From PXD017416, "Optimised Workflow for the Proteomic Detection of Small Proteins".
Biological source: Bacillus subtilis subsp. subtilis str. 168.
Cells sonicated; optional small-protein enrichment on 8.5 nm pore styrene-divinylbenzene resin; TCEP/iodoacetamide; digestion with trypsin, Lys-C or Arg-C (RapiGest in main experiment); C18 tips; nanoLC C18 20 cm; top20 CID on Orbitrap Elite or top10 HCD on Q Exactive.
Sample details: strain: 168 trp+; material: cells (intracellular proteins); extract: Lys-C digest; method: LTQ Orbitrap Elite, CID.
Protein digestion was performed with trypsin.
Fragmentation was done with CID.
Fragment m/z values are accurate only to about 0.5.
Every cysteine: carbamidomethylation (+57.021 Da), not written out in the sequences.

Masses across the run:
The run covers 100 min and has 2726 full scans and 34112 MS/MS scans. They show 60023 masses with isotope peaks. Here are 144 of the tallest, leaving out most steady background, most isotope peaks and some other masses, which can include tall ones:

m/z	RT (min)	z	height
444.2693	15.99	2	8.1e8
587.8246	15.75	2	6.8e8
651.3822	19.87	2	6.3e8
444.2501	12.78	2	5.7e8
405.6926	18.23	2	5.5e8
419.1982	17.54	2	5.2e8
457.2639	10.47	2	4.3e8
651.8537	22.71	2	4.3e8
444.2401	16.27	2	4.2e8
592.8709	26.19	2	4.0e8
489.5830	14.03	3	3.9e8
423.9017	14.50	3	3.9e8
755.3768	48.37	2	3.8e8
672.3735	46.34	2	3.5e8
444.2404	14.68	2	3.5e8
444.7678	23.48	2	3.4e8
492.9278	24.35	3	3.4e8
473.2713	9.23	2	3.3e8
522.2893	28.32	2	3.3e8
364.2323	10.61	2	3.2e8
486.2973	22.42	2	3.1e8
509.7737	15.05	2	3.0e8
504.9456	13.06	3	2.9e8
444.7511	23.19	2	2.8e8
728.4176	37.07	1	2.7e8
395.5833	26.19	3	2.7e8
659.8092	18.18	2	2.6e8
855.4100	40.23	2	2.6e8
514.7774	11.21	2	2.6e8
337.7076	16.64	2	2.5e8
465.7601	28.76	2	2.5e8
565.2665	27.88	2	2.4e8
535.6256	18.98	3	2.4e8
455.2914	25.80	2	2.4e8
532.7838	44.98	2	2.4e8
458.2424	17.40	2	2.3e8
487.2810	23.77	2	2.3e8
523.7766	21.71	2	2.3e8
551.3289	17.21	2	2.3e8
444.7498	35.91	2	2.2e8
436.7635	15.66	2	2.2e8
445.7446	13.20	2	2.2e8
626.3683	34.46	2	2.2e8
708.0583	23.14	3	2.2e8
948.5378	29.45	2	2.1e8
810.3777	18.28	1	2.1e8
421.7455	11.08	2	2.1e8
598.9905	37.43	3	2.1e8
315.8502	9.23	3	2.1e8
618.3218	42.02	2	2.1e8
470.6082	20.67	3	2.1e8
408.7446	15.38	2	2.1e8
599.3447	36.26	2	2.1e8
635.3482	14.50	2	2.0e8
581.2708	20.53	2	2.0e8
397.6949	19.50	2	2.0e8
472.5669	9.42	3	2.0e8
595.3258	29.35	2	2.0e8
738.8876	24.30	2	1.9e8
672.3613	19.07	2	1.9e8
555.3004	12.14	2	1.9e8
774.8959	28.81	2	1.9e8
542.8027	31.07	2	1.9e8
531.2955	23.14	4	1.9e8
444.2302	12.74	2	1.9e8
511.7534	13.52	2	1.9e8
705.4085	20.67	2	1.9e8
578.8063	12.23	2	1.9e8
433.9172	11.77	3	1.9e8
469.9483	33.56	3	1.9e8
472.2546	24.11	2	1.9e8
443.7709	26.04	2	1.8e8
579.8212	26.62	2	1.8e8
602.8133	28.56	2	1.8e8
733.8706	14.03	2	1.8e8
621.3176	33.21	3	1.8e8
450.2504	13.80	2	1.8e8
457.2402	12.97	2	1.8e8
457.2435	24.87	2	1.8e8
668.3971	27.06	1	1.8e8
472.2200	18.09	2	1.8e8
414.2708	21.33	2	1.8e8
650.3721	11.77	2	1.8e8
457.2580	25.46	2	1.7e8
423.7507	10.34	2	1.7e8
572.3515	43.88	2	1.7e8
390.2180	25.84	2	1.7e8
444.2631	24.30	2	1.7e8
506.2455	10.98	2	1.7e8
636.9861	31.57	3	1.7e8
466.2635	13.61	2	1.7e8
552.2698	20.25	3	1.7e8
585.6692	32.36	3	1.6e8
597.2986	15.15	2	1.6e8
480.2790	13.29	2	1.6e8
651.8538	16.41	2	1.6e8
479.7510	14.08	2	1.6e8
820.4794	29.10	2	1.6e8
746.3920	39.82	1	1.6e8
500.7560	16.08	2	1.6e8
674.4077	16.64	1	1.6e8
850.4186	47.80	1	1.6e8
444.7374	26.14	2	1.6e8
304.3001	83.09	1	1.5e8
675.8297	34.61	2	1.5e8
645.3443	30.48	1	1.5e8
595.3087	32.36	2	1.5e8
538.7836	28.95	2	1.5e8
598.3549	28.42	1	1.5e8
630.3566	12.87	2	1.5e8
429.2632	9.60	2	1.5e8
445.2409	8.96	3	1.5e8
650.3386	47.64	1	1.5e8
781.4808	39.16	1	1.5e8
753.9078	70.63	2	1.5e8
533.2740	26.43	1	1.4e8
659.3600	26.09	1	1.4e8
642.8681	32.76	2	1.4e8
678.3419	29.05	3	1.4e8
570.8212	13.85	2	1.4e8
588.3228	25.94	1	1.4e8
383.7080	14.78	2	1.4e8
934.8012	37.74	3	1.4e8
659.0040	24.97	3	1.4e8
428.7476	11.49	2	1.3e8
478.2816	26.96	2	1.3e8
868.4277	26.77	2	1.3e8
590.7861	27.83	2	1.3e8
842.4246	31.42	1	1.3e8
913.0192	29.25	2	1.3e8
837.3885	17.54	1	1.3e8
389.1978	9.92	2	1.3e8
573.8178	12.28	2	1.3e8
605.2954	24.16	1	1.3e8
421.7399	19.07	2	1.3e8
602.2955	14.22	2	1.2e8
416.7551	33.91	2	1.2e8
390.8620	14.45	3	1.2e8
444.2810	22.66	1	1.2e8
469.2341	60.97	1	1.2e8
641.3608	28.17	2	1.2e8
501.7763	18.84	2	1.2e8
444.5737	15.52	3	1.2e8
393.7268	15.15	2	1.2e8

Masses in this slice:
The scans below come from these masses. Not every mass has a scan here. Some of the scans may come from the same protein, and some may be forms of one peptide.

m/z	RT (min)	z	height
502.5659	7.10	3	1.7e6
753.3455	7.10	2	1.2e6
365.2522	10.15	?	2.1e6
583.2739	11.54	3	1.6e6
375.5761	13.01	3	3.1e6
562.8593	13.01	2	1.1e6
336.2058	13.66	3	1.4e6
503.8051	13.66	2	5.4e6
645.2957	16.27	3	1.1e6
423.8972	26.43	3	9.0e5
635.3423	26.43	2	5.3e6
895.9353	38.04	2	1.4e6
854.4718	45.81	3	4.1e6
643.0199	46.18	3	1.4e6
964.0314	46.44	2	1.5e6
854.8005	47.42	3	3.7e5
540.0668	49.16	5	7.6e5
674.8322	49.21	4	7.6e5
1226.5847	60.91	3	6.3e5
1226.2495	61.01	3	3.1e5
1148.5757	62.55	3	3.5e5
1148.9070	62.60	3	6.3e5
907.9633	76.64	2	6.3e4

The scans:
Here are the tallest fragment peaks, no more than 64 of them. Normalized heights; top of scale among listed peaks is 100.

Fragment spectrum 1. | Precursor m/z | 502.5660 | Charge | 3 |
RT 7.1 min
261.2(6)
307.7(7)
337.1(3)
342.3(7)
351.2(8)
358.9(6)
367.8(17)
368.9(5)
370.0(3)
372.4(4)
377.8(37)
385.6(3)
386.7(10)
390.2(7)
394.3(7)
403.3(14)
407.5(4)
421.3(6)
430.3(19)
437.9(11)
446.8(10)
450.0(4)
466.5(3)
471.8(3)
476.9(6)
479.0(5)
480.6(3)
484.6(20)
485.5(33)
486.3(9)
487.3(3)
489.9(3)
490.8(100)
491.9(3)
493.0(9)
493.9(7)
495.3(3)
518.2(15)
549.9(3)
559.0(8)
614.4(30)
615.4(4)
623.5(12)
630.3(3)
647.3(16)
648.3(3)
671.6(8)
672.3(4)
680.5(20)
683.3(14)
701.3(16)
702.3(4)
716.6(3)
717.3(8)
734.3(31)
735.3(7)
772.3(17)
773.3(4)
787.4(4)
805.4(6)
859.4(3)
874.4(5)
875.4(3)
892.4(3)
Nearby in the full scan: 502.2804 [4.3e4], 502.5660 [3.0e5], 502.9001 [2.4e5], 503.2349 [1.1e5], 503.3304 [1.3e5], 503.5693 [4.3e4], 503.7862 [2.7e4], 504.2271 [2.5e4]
Fragment matches: {"y(2) +NK": 261.2, "y(3) +E": 390.2, "y(4) +Q": 518.2, "y(5) +E": 647.3, "y(6) +S": 734.3, "y(6) 2+": 367.8, "y(7) +A": 805.4, "y(7) 2+": 403.3, "y(8) +S": 892.4, "y(8) 2+": 446.8, "b(6)": 701.3, "b(6) 2+": 351.2, "b(7) +A": 772.3, "b(7) 2+": 386.7, "b(8) +S": 859.4, "b(8) 2+": 430.3, "b(10) 2+ +EQ": 559.0, "b(11) 2+ +E": 623.5, "b(12) 2+ +N": 680.5, "y(5)-NH3": 630.3, "y(6)-NH3": 717.3, "y(8)-H2O 2+": 437.9, "b(6)-H2O": 683.3, "b(7)-H2O 2+": 377.8, "b(5) or b(11)-H2O 2+": 614.4, "y(5) 13C": 648.3, "b(6) 13C": 702.3, "y(6) 13C": 735.3, "b(7) 13C": 773.3}
Best hit: RVNDESASEQENK - 99%

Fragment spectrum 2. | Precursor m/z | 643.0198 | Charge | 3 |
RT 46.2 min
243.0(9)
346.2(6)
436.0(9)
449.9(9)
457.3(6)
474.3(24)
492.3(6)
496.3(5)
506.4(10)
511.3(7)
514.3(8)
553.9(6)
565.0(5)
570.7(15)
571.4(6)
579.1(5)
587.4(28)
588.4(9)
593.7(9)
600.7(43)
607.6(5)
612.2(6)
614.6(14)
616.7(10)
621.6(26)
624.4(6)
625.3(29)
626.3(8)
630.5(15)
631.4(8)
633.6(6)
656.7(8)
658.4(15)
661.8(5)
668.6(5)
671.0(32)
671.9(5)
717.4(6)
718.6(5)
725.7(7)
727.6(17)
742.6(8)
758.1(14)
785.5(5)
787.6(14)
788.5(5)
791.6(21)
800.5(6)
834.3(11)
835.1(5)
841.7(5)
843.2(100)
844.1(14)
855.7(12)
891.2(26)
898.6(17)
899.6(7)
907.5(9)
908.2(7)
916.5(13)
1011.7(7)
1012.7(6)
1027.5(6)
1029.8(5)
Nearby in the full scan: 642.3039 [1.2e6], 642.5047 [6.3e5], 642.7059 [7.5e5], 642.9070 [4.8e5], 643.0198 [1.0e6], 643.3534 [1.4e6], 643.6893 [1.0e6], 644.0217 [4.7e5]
Fragment matches: {"y(3) +QAK": 346.2, "y(4) +Q": 474.3, "y(5) +L": 587.4, "y(6) +A": 658.4, "y(7) +E": 787.6, "y(8) +E": 916.5, "y(13) 2+": 758.1, "y(15) 2+ +GL": 843.2, "y(16) 2+ +E": 907.5, "b(2) +IE": 243.0, "b(7)": 785.5, "b(9) +IL": 1011.7, "b(12) 2+ +EEA": 671.0, "b(13) 2+ +L": 727.6, "b(14) 2+ +Q": 791.6, "b(15) 2+ +Q": 855.7, "b(16) 2+ +A": 891.2, "y(4)-NH3": 457.3, "b(8) 2+ or y(8)-H2O 2+": 449.9, "b(9) 2+ or y(9)-H2O 2+": 506.4, "b(8) or y(16)-H2O 2+": 898.6, "y(5) 13C": 588.4, "y(7) 13C": 788.5, "b(9) 13C": 1012.7}
Best hit: IEGLSREILEEALQQAK - 99%

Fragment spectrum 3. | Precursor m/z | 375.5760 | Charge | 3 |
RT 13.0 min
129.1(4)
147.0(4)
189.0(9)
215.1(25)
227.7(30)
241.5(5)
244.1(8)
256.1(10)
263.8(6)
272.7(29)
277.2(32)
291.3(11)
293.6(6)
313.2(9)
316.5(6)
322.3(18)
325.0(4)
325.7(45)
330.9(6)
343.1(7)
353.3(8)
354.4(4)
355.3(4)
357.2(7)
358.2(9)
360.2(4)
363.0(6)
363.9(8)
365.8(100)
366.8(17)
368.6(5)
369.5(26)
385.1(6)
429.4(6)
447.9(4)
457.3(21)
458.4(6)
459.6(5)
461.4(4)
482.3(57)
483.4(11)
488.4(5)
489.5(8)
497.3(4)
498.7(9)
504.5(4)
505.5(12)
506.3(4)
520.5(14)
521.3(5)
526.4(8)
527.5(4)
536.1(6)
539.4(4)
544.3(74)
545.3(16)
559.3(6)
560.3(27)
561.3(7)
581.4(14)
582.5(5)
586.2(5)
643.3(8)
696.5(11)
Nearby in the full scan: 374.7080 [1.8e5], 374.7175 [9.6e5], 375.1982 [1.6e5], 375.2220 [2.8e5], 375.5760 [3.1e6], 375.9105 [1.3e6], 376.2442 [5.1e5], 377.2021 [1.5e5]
Fragment matches: {"y(1) +K": 147.0, "y(2) +P": 244.1, "y(4) +GK": 429.4, "y(5) +N(deam)": 544.3, "y(5) 2+": 272.7, "y(6) +V": 643.3, "y(6) 2+": 322.3, "b(2) +VR": 256.1, "b(4) +IL": 482.3, "b(5) +V": 581.4, "b(5) 2+": 291.3, "b(6) +N(deam)": 696.5, "y(4) 2+ or y(6) 3+": 215.1, "b(4) 13C": 483.4, "y(5) 13C": 545.3, "b(5) 13C": 582.5}
Best hit: VRILVN(deam)GKPK - 99%

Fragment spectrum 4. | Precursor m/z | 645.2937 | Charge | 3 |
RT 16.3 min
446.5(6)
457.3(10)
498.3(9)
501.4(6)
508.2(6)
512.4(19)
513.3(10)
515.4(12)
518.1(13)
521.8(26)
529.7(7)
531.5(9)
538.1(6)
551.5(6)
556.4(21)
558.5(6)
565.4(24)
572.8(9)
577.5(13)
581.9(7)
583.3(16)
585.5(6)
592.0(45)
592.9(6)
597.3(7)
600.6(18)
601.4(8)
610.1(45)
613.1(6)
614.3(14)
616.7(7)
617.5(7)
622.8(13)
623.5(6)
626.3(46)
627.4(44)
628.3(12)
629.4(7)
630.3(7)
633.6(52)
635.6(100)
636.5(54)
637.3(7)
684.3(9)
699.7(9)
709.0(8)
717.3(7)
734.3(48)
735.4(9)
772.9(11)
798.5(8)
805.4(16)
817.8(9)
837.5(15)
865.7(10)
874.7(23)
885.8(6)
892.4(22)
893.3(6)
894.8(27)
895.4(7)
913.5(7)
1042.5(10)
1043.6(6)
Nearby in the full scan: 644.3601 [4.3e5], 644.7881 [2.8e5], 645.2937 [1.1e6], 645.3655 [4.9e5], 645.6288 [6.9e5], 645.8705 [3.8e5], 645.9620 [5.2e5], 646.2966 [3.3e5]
Compared with scan 1, this peptide measures about 428.18 Da heavier. The peaks in common include scan 1's y(4), y(6), y(7) and y(8). Shifted by that mass, divided by the ion's charge: that scan's b(6) 2+ to 565.4 (b(10) 2+ here), b(10) 2+ to 772.9 (b(14) 2+ here), b(11) 2+ to 837.5 (b(15) 2+ here), b(12) 2+ to 894.8 (b(16) 2+ here).
Fragment matches: {"y(4)": 518.1, "y(6) +SE": 734.3, "y(7) +A": 805.4, "y(8) +S": 892.4, "y(14) 2+": 817.8, "y(15) 2+ +I": 874.7, "b(5)": 585.5, "b(6) +V": 684.3, "b(7) +N": 798.5, "b(8) +D": 913.5, "b(8) 2+": 457.3, "b(9) +E": 1042.5, "b(9) 2+": 521.8, "b(10) 2+ +S": 565.4, "b(13) 2+ +ASE": 709.0, "b(14) 2+ +Q": 772.9, "b(15) 2+ +E": 837.5, "b(16) 2+ +N": 894.8, "y(6)-NH3": 717.3, "b(8)-H2O": 895.4, "b(10)-H2O 2+": 556.4, "b(11)-H2O 2+": 592.0, "y(6) 13C": 735.4, "y(8) 13C": 893.3, "b(9) 13C": 1043.6}
Best hit: ADIERVNDESASEQENK - 99%

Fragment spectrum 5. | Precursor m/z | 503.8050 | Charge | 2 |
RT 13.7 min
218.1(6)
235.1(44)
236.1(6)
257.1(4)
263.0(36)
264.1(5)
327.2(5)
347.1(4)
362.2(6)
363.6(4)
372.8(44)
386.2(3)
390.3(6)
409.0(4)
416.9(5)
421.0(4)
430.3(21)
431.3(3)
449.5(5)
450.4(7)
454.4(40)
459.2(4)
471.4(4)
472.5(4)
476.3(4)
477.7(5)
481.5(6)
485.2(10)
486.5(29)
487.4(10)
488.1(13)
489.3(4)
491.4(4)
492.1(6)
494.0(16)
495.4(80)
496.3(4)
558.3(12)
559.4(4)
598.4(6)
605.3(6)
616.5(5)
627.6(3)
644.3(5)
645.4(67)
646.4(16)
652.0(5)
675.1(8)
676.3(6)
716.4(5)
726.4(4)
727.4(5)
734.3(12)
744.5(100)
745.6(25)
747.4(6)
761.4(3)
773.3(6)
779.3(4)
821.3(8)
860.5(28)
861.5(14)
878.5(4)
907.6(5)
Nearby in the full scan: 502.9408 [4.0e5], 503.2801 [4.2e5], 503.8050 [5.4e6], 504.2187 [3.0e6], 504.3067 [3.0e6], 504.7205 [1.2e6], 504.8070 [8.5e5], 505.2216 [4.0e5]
Fragment matches: {"y(4)": 487.4, "y(5) +A": 558.3, "y(6) +S": 645.4, "y(7) +V": 744.5, "y(7) 2+": 372.8, "y(8) +Y": 907.6, "y(8) 2+": 454.4, "b(2) +VY": 263.0, "b(3) +V": 362.2, "b(6) +SAR": 676.3, "b(7) +A": 747.4, "b(8) +L": 860.5, "y(7)-H2O": 726.4, "a(2)": 235.1, "y(5) 13C": 559.4, "y(6) 13C": 646.4, "y(7) 13C": 745.6, "b(8) 13C": 861.5}
Best hit: VYVSARALK - 99%

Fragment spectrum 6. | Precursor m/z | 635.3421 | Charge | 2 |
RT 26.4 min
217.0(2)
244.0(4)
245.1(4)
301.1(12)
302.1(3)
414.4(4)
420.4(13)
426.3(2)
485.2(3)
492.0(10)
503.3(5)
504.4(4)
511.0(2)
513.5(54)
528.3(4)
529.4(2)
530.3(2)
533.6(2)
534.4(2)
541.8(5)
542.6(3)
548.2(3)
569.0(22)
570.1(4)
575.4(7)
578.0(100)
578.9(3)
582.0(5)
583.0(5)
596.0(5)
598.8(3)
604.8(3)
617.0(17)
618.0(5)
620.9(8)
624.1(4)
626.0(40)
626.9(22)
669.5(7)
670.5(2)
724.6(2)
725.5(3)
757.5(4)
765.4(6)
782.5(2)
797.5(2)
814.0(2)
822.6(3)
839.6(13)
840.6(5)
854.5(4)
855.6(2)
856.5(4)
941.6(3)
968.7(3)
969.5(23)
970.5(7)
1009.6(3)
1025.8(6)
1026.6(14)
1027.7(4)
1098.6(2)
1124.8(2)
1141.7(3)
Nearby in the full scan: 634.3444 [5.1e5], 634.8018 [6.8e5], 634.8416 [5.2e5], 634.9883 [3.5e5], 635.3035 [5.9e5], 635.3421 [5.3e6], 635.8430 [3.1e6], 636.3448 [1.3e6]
Fragment matches: {"y(3) +GPK": 301.1, "y(4) +I": 414.4, "y(6) +RV": 669.5, "y(7) +L": 782.5, "y(8) +G": 839.6, "y(8) 2+": 420.4, "y(9) +E": 968.7, "y(10) +G": 1025.8, "y(11) 2+ +E": 578.0, "b(2) +DE": 245.1, "b(7)": 757.5, "b(8) +V": 856.5, "b(9) +I": 969.5, "b(10) +G": 1026.6, "y(8)-NH3": 822.6, "y(11)-H2O 2+": 569.0, "b(10)-NH3": 1009.6, "a(2)": 217.0, "a(9)": 941.6, "y(5) or y(10) 2+": 513.5, "parent-H2O 2+": 626.0, "y(6) 13C": 670.5, "y(8) 13C": 840.6, "b(9) 13C": 970.5, "b(10) 13C": 1027.7}
Best hit: DEGEGLRVIGPK - 99%

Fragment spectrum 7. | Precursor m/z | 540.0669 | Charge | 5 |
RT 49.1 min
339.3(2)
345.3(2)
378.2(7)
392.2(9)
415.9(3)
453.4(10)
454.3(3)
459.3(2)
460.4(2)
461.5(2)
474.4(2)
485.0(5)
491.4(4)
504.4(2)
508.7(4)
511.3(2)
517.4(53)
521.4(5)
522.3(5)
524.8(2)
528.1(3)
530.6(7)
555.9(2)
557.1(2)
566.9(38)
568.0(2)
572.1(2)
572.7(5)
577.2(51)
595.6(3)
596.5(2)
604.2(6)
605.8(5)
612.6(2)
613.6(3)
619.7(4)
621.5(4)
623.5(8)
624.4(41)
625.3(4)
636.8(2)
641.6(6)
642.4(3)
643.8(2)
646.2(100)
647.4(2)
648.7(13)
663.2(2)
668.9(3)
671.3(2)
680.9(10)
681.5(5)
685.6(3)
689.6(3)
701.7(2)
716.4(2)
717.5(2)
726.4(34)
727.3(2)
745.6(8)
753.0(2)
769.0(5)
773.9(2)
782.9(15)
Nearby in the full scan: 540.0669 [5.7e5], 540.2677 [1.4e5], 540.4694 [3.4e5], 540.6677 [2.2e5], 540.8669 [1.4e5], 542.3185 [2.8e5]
Fragment matches: {"y(7) 2+": 453.4, "y(8) 2+ +Q": 517.4, "y(9) 2+ +V": 566.9, "y(10) 2+ +L": 623.5, "y(11) 2+ +D": 680.9, "b(3) +IYD": 392.2, "b(12) 2+": 726.4, "b(13) 2+ +L": 782.9}
Best hit: IYDPHTYEGMEDLVQAFVERRK - 90%

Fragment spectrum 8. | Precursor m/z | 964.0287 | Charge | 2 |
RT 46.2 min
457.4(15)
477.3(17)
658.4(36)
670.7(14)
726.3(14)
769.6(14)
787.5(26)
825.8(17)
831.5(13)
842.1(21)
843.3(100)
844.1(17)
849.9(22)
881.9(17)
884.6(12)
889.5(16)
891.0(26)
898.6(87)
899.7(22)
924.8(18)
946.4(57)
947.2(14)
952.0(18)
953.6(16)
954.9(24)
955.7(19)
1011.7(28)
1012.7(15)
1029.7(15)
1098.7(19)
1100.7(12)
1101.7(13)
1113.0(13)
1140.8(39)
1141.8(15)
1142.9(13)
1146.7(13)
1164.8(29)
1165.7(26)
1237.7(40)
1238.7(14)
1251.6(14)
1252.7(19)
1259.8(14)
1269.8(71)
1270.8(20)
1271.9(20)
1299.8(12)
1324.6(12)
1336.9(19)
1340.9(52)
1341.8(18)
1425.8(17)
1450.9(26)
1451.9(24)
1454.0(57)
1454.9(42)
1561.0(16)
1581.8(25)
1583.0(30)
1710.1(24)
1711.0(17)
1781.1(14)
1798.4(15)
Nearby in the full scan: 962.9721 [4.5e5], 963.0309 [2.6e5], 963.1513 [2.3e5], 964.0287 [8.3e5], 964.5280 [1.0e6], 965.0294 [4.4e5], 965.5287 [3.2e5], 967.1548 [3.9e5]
Same neutral mass as scan 2, in a different charge state and at about the same time. Shared peaks include scan 2's b(9), y(6), y(7) and y(15) 2+.
Fragment matches: {"y(6)": 658.4, "y(7) +E": 787.5, "y(9) +LE": 1029.7, "y(15) 2+": 843.3, "b(8)": 898.6, "b(9) +L": 1011.7, "b(10) +E": 1140.8, "b(11) +E": 1269.8, "b(12) +A": 1340.9, "b(13) +L": 1454.0, "b(14) +Q": 1581.8, "b(15) +Q": 1710.1, "b(16) +A": 1781.1, "y(4)-NH3": 457.4, "y(7)-H2O": 769.6, "b(11)-NH3": 1252.7, "b(8) 13C": 899.7, "b(9) 13C": 1012.7, "b(10) 13C": 1141.8, "b(11) 13C": 1270.8, "b(12) 13C": 1341.8, "b(13) 13C": 1454.9, "b(14) 13C": 1583.0, "b(15) 13C": 1711.0}
Best hit: IEGLSREILEEALQQAK - 99%

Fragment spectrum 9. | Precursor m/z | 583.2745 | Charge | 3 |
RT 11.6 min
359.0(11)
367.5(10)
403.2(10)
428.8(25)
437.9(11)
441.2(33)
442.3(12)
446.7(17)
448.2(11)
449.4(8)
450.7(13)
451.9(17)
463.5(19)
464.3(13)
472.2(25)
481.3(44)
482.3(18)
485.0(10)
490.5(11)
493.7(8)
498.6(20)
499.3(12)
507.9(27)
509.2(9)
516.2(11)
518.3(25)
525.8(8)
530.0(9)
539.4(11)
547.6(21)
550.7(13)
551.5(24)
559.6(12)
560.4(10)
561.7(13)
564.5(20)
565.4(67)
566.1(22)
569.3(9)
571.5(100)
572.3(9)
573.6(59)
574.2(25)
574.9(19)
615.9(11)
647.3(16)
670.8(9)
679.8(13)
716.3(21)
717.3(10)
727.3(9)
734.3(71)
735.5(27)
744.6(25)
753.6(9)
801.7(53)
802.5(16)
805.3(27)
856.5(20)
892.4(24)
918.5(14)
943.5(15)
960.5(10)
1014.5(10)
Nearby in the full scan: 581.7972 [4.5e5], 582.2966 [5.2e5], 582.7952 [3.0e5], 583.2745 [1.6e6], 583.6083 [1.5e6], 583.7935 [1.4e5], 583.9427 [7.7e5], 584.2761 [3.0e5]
Compared with scan 4, the neutral mass is about 186.06 Da lighter. Shared peaks include that scan's y(4), y(6), y(7) and y(8). Moved by the same mass, divided by the ion's charge: that scan's b(8) to 727.3 (b(6) here), b(9) to 856.5 (b(7) here), b(9) 2+ to 428.8 (b(7) 2+ here), b(10) 2+ to 472.2 (b(8) 2+ here), b(13) 2+ to 615.9 (b(11) 2+ here).
Fragment matches: {"y(4)": 518.3, "y(5) +E": 647.3, "y(6) +S": 734.3, "y(7) +A": 805.3, "y(7) 2+": 403.2, "y(8) +S": 892.4, "y(8) 2+": 446.7, "b(6)": 727.3, "b(7) +E": 856.5, "b(7) 2+": 428.8, "b(8) +S": 943.5, "b(8) 2+": 472.2, "b(9) +A": 1014.5, "b(9) 2+": 507.9, "b(10) 2+ +S": 551.5, "b(11) 2+ +E": 615.9, "b(12) 2+ +Q": 679.8, "b(14) 2+ +EN": 801.7, "y(6)-H2O": 716.3, "b(4)-NH3": 481.3, "b(13) 2+ or y(13)-H2O 2+": 744.6, "b(4)-NH3 13C": 482.3, "y(6) 13C": 735.5}
Best hit: IERVNDESASEQENK - 99%

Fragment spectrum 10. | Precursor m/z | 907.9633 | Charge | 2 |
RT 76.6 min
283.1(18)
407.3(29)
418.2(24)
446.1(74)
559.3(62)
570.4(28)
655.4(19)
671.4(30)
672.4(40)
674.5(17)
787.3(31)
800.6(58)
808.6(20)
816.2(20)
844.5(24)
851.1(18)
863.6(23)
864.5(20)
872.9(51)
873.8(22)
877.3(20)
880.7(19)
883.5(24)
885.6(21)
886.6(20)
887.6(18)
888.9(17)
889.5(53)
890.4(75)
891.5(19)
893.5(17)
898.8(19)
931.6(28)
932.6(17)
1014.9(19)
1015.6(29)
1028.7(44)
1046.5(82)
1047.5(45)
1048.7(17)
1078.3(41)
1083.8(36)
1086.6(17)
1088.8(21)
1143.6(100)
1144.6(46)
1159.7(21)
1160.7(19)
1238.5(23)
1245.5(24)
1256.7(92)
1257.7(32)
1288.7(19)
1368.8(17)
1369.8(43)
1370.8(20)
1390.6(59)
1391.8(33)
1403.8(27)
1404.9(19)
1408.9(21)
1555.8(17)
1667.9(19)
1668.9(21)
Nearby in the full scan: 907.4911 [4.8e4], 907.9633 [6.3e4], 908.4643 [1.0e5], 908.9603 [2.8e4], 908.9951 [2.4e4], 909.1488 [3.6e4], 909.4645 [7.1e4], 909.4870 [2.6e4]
Fragment matches: {"y(3) +FLK": 407.3, "y(4) +Y": 570.4, "y(5) +T": 671.4, "y(6) +E": 800.6, "y(8) +DI": 1028.7, "y(9) +D": 1143.6, "y(10) +L": 1256.7, "y(11) +L": 1369.8, "b(3) +(+26)-AAN": 283.1, "b(4) +Y": 446.1, "b(5) +L": 559.3, "b(6) +L": 672.4, "b(9) +DDI": 1015.6, "b(13)": 1555.8, "b(14) +L": 1668.9, "b(6)-NH3": 655.4, "b(12)-H2O": 1390.6, "a(4)": 418.2, "y(10) 13C": 1257.7, "y(11) 13C": 1370.8, "b(12)-H2O 13C": 1391.8}
Best hit: (+26)-AANYLLDDIETYFLK - 85%; else something unlisted - 15%

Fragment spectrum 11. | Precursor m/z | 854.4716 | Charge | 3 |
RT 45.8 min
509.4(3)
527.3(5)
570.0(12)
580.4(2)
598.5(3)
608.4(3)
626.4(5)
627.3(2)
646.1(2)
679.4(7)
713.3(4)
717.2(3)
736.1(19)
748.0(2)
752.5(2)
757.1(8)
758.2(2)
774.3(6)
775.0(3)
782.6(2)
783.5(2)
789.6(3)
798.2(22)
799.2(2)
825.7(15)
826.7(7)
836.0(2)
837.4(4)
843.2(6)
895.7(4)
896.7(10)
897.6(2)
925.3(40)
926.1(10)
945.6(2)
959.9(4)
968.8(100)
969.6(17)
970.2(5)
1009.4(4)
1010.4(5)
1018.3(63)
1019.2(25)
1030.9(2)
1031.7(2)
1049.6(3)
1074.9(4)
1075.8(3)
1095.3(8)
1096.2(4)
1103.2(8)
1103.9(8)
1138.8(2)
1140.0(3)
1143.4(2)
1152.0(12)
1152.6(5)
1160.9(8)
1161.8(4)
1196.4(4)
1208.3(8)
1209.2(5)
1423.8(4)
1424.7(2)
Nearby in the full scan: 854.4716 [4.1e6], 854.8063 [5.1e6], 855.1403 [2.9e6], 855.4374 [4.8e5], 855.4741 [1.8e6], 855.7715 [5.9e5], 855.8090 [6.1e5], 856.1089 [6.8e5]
Fragment matches: {"y(7)": 782.6, "y(10) +TVR": 1138.8, "y(10) 2+": 570.0, "y(14) 2+": 757.1, "y(15) 2+ +H": 825.7, "y(17) 2+ +AA": 896.7, "y(18) 2+ +G": 925.3, "y(19) 2+ +S": 968.8, "y(20) 2+ +V": 1018.3, "y(21) 2+ +L": 1074.9, "y(22) 2+ +G": 1103.2, "y(22) 3+": 736.1, "y(23) 2+ +D": 1160.9, "y(24) 2+ +A": 1196.4, "y(24) 3+": 798.2, "b(6)": 527.3, "b(7) +V": 626.4, "b(12)": 1049.6, "b(16)": 1423.8, "b(23) 2+": 1095.3, "b(25) 2+ +II": 1208.3, "b(7)-H2O": 608.4, "b(24) 2+ or y(23)-H2O 2+": 1152.0, "b(7) 13C": 627.3, "b(16) 13C": 1424.7}
Best hit: GLADGLVSGAAHSTADTVRPALQIIK - 99%

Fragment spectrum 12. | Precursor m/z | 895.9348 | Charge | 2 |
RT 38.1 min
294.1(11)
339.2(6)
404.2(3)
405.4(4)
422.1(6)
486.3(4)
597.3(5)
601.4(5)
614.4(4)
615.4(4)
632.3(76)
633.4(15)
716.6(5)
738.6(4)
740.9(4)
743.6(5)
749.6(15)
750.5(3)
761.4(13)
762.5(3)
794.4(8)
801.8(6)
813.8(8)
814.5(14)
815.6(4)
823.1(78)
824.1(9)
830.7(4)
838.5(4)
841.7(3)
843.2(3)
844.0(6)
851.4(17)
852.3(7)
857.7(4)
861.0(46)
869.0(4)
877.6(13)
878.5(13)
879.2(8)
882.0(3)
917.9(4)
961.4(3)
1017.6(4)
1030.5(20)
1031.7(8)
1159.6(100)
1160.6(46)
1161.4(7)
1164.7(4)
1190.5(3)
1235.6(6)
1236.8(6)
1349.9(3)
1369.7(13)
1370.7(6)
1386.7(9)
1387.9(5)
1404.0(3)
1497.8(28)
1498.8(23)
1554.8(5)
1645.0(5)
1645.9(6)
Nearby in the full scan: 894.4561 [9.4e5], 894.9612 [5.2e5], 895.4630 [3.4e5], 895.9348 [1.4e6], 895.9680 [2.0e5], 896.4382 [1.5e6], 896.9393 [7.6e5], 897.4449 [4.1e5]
Fragment matches: {"y(2) +FQ": 294.1, "y(3) +Q": 422.1, "y(5) +PL": 632.3, "y(6) +E": 761.4, "y(8) +AE": 961.4, "y(10) +DN": 1190.5, "y(12) +PV": 1386.7, "y(14) +PA": 1554.8, "b(6)": 601.4, "b(10)": 1030.5, "b(11) +E": 1159.6, "b(13) +PL": 1369.7, "b(14) +Q": 1497.8, "b(14) 2+": 749.6, "b(15) 2+ +F": 823.1, "y(3)-H2O": 404.2, "y(5)-H2O": 614.4, "y(5)-NH3": 615.4, "y(5) 13C": 633.4, "y(6) 13C": 762.5, "b(10) 13C": 1031.7, "b(11) 13C": 1160.6, "b(13) 13C": 1370.7, "y(12) 13C": 1387.9, "b(14) 13C": 1498.8}
Best hit: HVPAPVDNAEEPLQFQ - 99%

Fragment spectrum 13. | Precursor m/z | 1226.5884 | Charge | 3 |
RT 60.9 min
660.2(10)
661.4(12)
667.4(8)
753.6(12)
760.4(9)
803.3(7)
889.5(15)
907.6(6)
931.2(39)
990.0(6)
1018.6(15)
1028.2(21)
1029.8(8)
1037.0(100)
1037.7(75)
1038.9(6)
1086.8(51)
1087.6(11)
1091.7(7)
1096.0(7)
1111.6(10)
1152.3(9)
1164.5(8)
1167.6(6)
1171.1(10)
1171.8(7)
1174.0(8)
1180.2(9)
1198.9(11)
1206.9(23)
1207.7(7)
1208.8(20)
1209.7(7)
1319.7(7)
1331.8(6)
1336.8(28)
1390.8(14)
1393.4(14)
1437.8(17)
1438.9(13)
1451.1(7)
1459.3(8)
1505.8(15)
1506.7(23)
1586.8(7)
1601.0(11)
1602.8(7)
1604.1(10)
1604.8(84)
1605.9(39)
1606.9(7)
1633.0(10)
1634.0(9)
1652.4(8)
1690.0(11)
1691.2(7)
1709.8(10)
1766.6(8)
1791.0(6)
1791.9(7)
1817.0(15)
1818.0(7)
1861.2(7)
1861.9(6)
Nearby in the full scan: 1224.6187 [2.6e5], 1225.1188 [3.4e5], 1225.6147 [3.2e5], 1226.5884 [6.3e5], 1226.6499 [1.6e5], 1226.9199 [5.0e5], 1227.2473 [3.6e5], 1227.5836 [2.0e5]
Fragment matches: {"y(8)": 1018.6, "y(11) +GNF": 1336.8, "y(12) +T": 1437.8, "y(13) +Y": 1601.0, "y(15) +PY": 1861.2, "y(15) 2+": 931.2, "y(17) 2+ +PD": 1037.0, "y(18) 2+ +V": 1086.8, "b(9)": 1091.7, "b(12) +DLA": 1390.8, "b(13) +D": 1505.8, "b(13) 2+": 753.6, "b(14) +V": 1604.8, "b(16) +PD": 1817.0, "b(29) 2+": 1709.8, "y(17)-H2O 2+": 1028.2, "b(14)-H2O": 1586.8, "b(19)-H2O 2+": 1111.6, "y(5) or b(5)": 661.4, "y(6) or b(6)": 760.4, "y(7) or b(7)": 889.5, "y(25) 2+ or b(25) 2+": 1459.3, "y(12) 13C": 1438.9, "b(14) 13C": 1605.9, "b(16) 13C": 1818.0}
Best hit: RLLDYVEDSDLADVPDPYYTGNFEEVCQLIK with an M+1 precursor - 98%

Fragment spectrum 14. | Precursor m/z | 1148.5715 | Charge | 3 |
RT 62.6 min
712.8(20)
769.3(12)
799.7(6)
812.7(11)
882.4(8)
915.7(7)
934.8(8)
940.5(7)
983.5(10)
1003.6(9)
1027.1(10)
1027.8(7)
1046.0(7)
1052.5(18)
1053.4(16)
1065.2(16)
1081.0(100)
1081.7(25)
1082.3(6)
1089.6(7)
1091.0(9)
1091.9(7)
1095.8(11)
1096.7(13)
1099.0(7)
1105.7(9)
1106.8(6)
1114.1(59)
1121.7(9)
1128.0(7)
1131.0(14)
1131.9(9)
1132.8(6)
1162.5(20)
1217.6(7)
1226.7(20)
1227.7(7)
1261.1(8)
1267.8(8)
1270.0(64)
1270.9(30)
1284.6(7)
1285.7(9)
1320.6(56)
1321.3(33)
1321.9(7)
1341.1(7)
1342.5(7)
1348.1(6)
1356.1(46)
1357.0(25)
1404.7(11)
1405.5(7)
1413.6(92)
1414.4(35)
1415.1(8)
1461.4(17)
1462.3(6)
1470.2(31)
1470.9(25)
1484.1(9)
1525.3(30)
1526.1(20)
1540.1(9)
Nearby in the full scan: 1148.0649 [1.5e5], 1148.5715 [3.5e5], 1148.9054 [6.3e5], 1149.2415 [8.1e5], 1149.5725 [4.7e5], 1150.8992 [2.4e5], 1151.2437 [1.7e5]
Fragment matches: {"y(10)": 1095.8, "y(18) 2+": 1003.6, "y(19) 2+ +P": 1052.5, "y(20) 2+ +G": 1081.0, "y(21) 2+ +Y": 1162.5, "y(23) 2+ +SQ": 1270.0, "y(24) 2+ +T": 1320.6, "y(25) 2+ +A": 1356.1, "y(26) 2+ +D": 1413.6, "y(27) 2+ +L": 1470.2, "b(10)": 1121.7, "b(11) +Y": 1284.6, "y(14) 2+ or y(21)-H2O 3+": 769.3}
Best hit: YDNLLDATSQYGPQDLLLGRDGLISTGYWAK - 99%

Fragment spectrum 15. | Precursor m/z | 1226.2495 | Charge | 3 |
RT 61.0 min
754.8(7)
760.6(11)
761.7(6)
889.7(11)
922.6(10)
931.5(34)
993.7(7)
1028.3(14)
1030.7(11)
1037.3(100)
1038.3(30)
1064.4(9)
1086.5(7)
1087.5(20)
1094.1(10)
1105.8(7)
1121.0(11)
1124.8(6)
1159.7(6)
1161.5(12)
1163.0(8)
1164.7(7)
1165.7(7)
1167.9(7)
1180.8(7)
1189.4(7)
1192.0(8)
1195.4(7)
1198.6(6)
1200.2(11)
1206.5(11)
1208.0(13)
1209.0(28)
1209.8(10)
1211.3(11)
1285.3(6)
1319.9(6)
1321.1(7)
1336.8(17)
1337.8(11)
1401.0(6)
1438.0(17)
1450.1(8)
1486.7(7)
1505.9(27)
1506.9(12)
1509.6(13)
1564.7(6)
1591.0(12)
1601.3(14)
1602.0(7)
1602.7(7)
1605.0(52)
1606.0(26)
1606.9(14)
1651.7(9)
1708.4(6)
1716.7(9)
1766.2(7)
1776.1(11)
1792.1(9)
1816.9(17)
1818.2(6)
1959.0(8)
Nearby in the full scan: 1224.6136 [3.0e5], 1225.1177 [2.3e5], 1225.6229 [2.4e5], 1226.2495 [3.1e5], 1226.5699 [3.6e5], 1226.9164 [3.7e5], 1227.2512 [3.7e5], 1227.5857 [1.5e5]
Fragment matches: {"y(11)": 1336.8, "y(12) +T": 1438.0, "y(17) 2+": 1037.3, "y(18) 2+ +V": 1086.5, "b(13)": 1505.9, "b(14) +V": 1605.0, "b(16) +PD": 1816.9, "b(19) 2+ +PYY": 1121.0, "b(30) 2+": 1766.2, "y(16)-NH3": 1959.0, "y(17)-H2O 2+": 1028.3, "y(6) or b(6)": 760.6, "y(7) or b(7)": 889.7, "y(11) 13C": 1337.8, "b(13) 13C": 1506.9, "b(14) 13C": 1606.0}
Best hit: RLLDYVEDSDLADVPDPYYTGNFEEVCQLIK - 90%

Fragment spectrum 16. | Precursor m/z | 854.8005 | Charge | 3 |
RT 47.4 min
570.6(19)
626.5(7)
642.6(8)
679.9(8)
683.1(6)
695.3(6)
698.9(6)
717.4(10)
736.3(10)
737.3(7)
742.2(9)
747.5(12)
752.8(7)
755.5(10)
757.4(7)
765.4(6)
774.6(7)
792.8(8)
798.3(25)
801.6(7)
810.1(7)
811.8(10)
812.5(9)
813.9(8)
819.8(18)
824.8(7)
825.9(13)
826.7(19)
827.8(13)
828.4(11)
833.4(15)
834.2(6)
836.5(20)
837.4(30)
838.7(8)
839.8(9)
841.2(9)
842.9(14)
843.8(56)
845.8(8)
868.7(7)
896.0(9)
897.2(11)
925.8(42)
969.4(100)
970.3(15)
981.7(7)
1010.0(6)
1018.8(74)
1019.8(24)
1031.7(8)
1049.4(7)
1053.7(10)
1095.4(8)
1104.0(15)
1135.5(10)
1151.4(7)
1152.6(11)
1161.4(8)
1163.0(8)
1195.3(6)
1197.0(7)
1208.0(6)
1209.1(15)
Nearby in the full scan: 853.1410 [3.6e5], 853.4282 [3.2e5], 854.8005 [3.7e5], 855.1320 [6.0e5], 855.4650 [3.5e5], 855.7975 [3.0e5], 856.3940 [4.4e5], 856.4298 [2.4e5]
Compared with scan 11, the neutral mass is about 0.99 Da heavier. Recurring here: that scan's b(12), y(14) 2+, y(15) 2+, y(17) 2+, y(18) 2+, y(20) 2+, y(22) 3+ and y(24) 3+.
Fragment matches: {"y(10) 2+": 570.6, "y(14) 2+": 757.4, "y(15) 2+ +H": 825.9, "y(17) 2+ +AA": 897.2, "y(18) 2+ +G": 925.8, "y(19) 2+ +S": 969.4, "y(20) 2+ +V": 1018.8, "y(21) 3+ +L": 717.4, "y(22) 2+ +G": 1104.0, "y(22) 3+": 736.3, "y(23) 2+ +D": 1161.4, "y(24) 3+ +A": 798.3, "b(12)": 1049.4, "b(18) 2+": 812.5, "b(25) 2+": 1209.1, "b(8)-H2O": 695.3}
Best hit: GLADGLVSGAAHSTADTVRPALQ(deam)IIK - 80%; else something unlisted - 20%

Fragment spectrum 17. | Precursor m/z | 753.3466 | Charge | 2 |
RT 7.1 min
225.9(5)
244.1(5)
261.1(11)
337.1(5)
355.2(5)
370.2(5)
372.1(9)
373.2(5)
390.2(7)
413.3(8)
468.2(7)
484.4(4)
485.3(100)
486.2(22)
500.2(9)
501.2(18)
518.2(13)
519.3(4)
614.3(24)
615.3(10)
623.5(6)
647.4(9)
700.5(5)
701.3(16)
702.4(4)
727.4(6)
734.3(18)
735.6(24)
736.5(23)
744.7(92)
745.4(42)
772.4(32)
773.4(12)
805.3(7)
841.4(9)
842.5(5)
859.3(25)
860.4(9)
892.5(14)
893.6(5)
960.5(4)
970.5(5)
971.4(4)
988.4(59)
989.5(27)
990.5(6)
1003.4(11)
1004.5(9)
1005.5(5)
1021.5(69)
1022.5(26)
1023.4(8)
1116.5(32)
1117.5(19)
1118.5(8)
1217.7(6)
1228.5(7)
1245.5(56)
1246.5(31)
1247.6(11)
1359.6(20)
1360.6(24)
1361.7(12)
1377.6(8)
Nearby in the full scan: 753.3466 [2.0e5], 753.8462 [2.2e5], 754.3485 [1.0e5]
The same neutral mass as scan 1, in a different charge state and at about the same time. The peaks in common include that scan's b(11) 2+, y(2), y(3), y(4), y(5), y(6), y(7) and y(8).
Fragment matches: {"y(2) +NK": 261.1, "y(3) +E": 390.2, "y(4) +Q": 518.2, "y(5) +E": 647.4, "y(6) +S": 734.3, "y(7) +A": 805.3, "y(8) +S": 892.5, "y(9) +E": 1021.5, "b(3) +RVN": 370.2, "b(4) +D": 485.3, "b(5) +E": 614.3, "b(6) +S": 701.3, "b(7) +A": 772.4, "b(8) +S": 859.3, "b(9) +E": 988.4, "b(10) +Q": 1116.5, "b(11) +E": 1245.5, "b(11) 2+": 623.5, "b(12) +N": 1359.6, "y(2)-NH3": 244.1, "y(3)-H2O": 372.1, "y(4)-H2O": 500.2, "y(4)-NH3": 501.2, "y(9)-H2O": 1003.4, "b(4)-NH3": 468.2, "b(8)-H2O": 841.4, "b(9)-H2O": 970.5, "b(11)-NH3": 1228.5, "a(9)": 960.5, "parent-H2O 2+": 744.7, "b(4) 13C": 486.2, "y(4) 13C": 519.3, "b(5) 13C": 615.3, "b(6) 13C": 702.4, "b(7) 13C": 773.4, "b(8) 13C": 860.4, "y(8) 13C": 893.6, "b(9) 13C": 989.5, "y(9)-H2O 13C": 1004.5, "y(9) 13C": 1022.5, "b(10) 13C": 1117.5, "b(11) 13C": 1246.5}
Best hit: RVNDESASEQENK - 99%

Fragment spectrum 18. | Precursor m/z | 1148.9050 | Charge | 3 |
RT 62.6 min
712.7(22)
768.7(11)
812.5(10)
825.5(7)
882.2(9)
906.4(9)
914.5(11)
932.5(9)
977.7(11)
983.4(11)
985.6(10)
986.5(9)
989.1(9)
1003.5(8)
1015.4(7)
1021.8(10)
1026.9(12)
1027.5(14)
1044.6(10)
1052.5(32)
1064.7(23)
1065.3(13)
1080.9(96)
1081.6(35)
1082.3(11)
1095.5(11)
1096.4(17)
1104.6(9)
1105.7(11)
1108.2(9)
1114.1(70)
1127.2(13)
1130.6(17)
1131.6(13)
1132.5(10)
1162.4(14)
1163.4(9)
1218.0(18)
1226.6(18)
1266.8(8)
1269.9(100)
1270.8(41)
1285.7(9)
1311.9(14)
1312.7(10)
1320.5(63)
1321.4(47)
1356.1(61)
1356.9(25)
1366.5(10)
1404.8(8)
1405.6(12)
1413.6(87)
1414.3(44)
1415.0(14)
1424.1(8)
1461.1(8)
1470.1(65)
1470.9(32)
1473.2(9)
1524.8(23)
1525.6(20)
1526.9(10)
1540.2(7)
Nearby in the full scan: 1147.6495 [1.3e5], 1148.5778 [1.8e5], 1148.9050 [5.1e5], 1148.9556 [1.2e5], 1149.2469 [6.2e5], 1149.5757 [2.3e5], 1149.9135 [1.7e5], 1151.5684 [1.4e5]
Fragment matches: {"y(7)": 812.5, "y(10) +GLI": 1095.5, "y(15) 2+": 825.5, "y(16) 2+ +L": 882.2, "y(18) 2+ +QD": 1003.5, "y(19) 2+ +P": 1052.5, "y(20) 2+ +G": 1080.9, "y(21) 2+ +Y": 1162.4, "y(22) 2+ +Q(deam)": 1226.6, "y(23) 2+ +S": 1269.9, "y(24) 2+ +T": 1320.5, "y(25) 2+ +A": 1356.1, "y(26) 2+ +D": 1413.6, "y(27) 2+ +L": 1470.1, "y(28) 2+ +L": 1526.9, "b(8)": 906.4, "b(11) +SQ(deam)Y": 1285.7, "y(26)-H2O 2+": 1404.8, "b(10)-H2O": 1104.6}
Best hit: YDNLLDATSQ(deam)YGPQDLLLGRDGLISTGYWAK - 45%; else YDNLLDATSQYGPQ(deam)DLLLGRDGLISTGYWAK - 45%

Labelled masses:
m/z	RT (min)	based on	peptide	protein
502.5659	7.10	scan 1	RVNDESASEQENK	murAA
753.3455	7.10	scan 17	RVNDESASEQENK	murAA
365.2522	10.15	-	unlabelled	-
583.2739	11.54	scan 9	IERVNDESASEQENK	murAA
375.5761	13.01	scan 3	VRILVN(deam)GKPK	rpmB
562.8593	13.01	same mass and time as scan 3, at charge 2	VRILVN(deam)GKPK	rpmB
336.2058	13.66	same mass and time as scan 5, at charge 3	VYVSARALK	rpmB
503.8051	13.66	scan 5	VYVSARALK	rpmB
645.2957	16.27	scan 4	ADIERVNDESASEQENK	murAA
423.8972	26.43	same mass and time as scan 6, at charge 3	DEGEGLRVIGPK	murAA
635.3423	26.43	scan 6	DEGEGLRVIGPK	murAA
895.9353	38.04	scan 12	HVPAPVDNAEEPLQFQ	bipA
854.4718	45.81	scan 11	GLADGLVSGAAHSTADTVRPALQIIK	pta
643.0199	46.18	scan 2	IEGLSREILEEALQQAK	pnp
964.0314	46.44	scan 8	IEGLSREILEEALQQAK	pnp
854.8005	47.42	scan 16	GLADGLVSGAAHSTADTVRPALQ(deam)IIK (uncertain)	pta, if the peptide is right
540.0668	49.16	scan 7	IYDPHTYEGMEDLVQAFVERRK	pta
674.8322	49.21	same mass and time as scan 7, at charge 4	IYDPHTYEGMEDLVQAFVERRK	pta
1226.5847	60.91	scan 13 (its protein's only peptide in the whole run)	RLLDYVEDSDLADVPDPYYTGNFEEVCQLIK with an M+1 precursor	yfkJ (rests on one peptide)
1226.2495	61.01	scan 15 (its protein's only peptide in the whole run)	RLLDYVEDSDLADVPDPYYTGNFEEVCQLIK	yfkJ (rests on one peptide)
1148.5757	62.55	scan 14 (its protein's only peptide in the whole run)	YDNLLDATSQYGPQDLLLGRDGLISTGYWAK	yokG (rests on one peptide)
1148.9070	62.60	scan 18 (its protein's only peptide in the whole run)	YDNLLDATSQ(deam)YGPQDLLLGRDGLISTGYWAK (site uncertain)	yokG (rests on one peptide)
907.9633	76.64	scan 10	(+26)-AANYLLDDIETYFLK	yfiY

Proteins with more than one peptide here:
- Scans 1, 4, 6, 9 and 17: 4 peptides of UDP-N-acetylglucosamine 1-carboxyvinyltransferase 1 (murAA, P70965). These scans cover residues 277-288 and 412-428 of its 436 residues.
- Scans 3 and 5: 2 peptides of Large ribosomal subunit protein bL28 (rpmB, P37807). These scans cover residues 36-45 and 47-55 of its 62 residues.
- Scans 7 and 11: 2 peptides of Phosphate acetyltransferase (pta, P39646). These scans cover residues 69-90 and 116-141 of its 323 residues. Scan 16 may belong here too.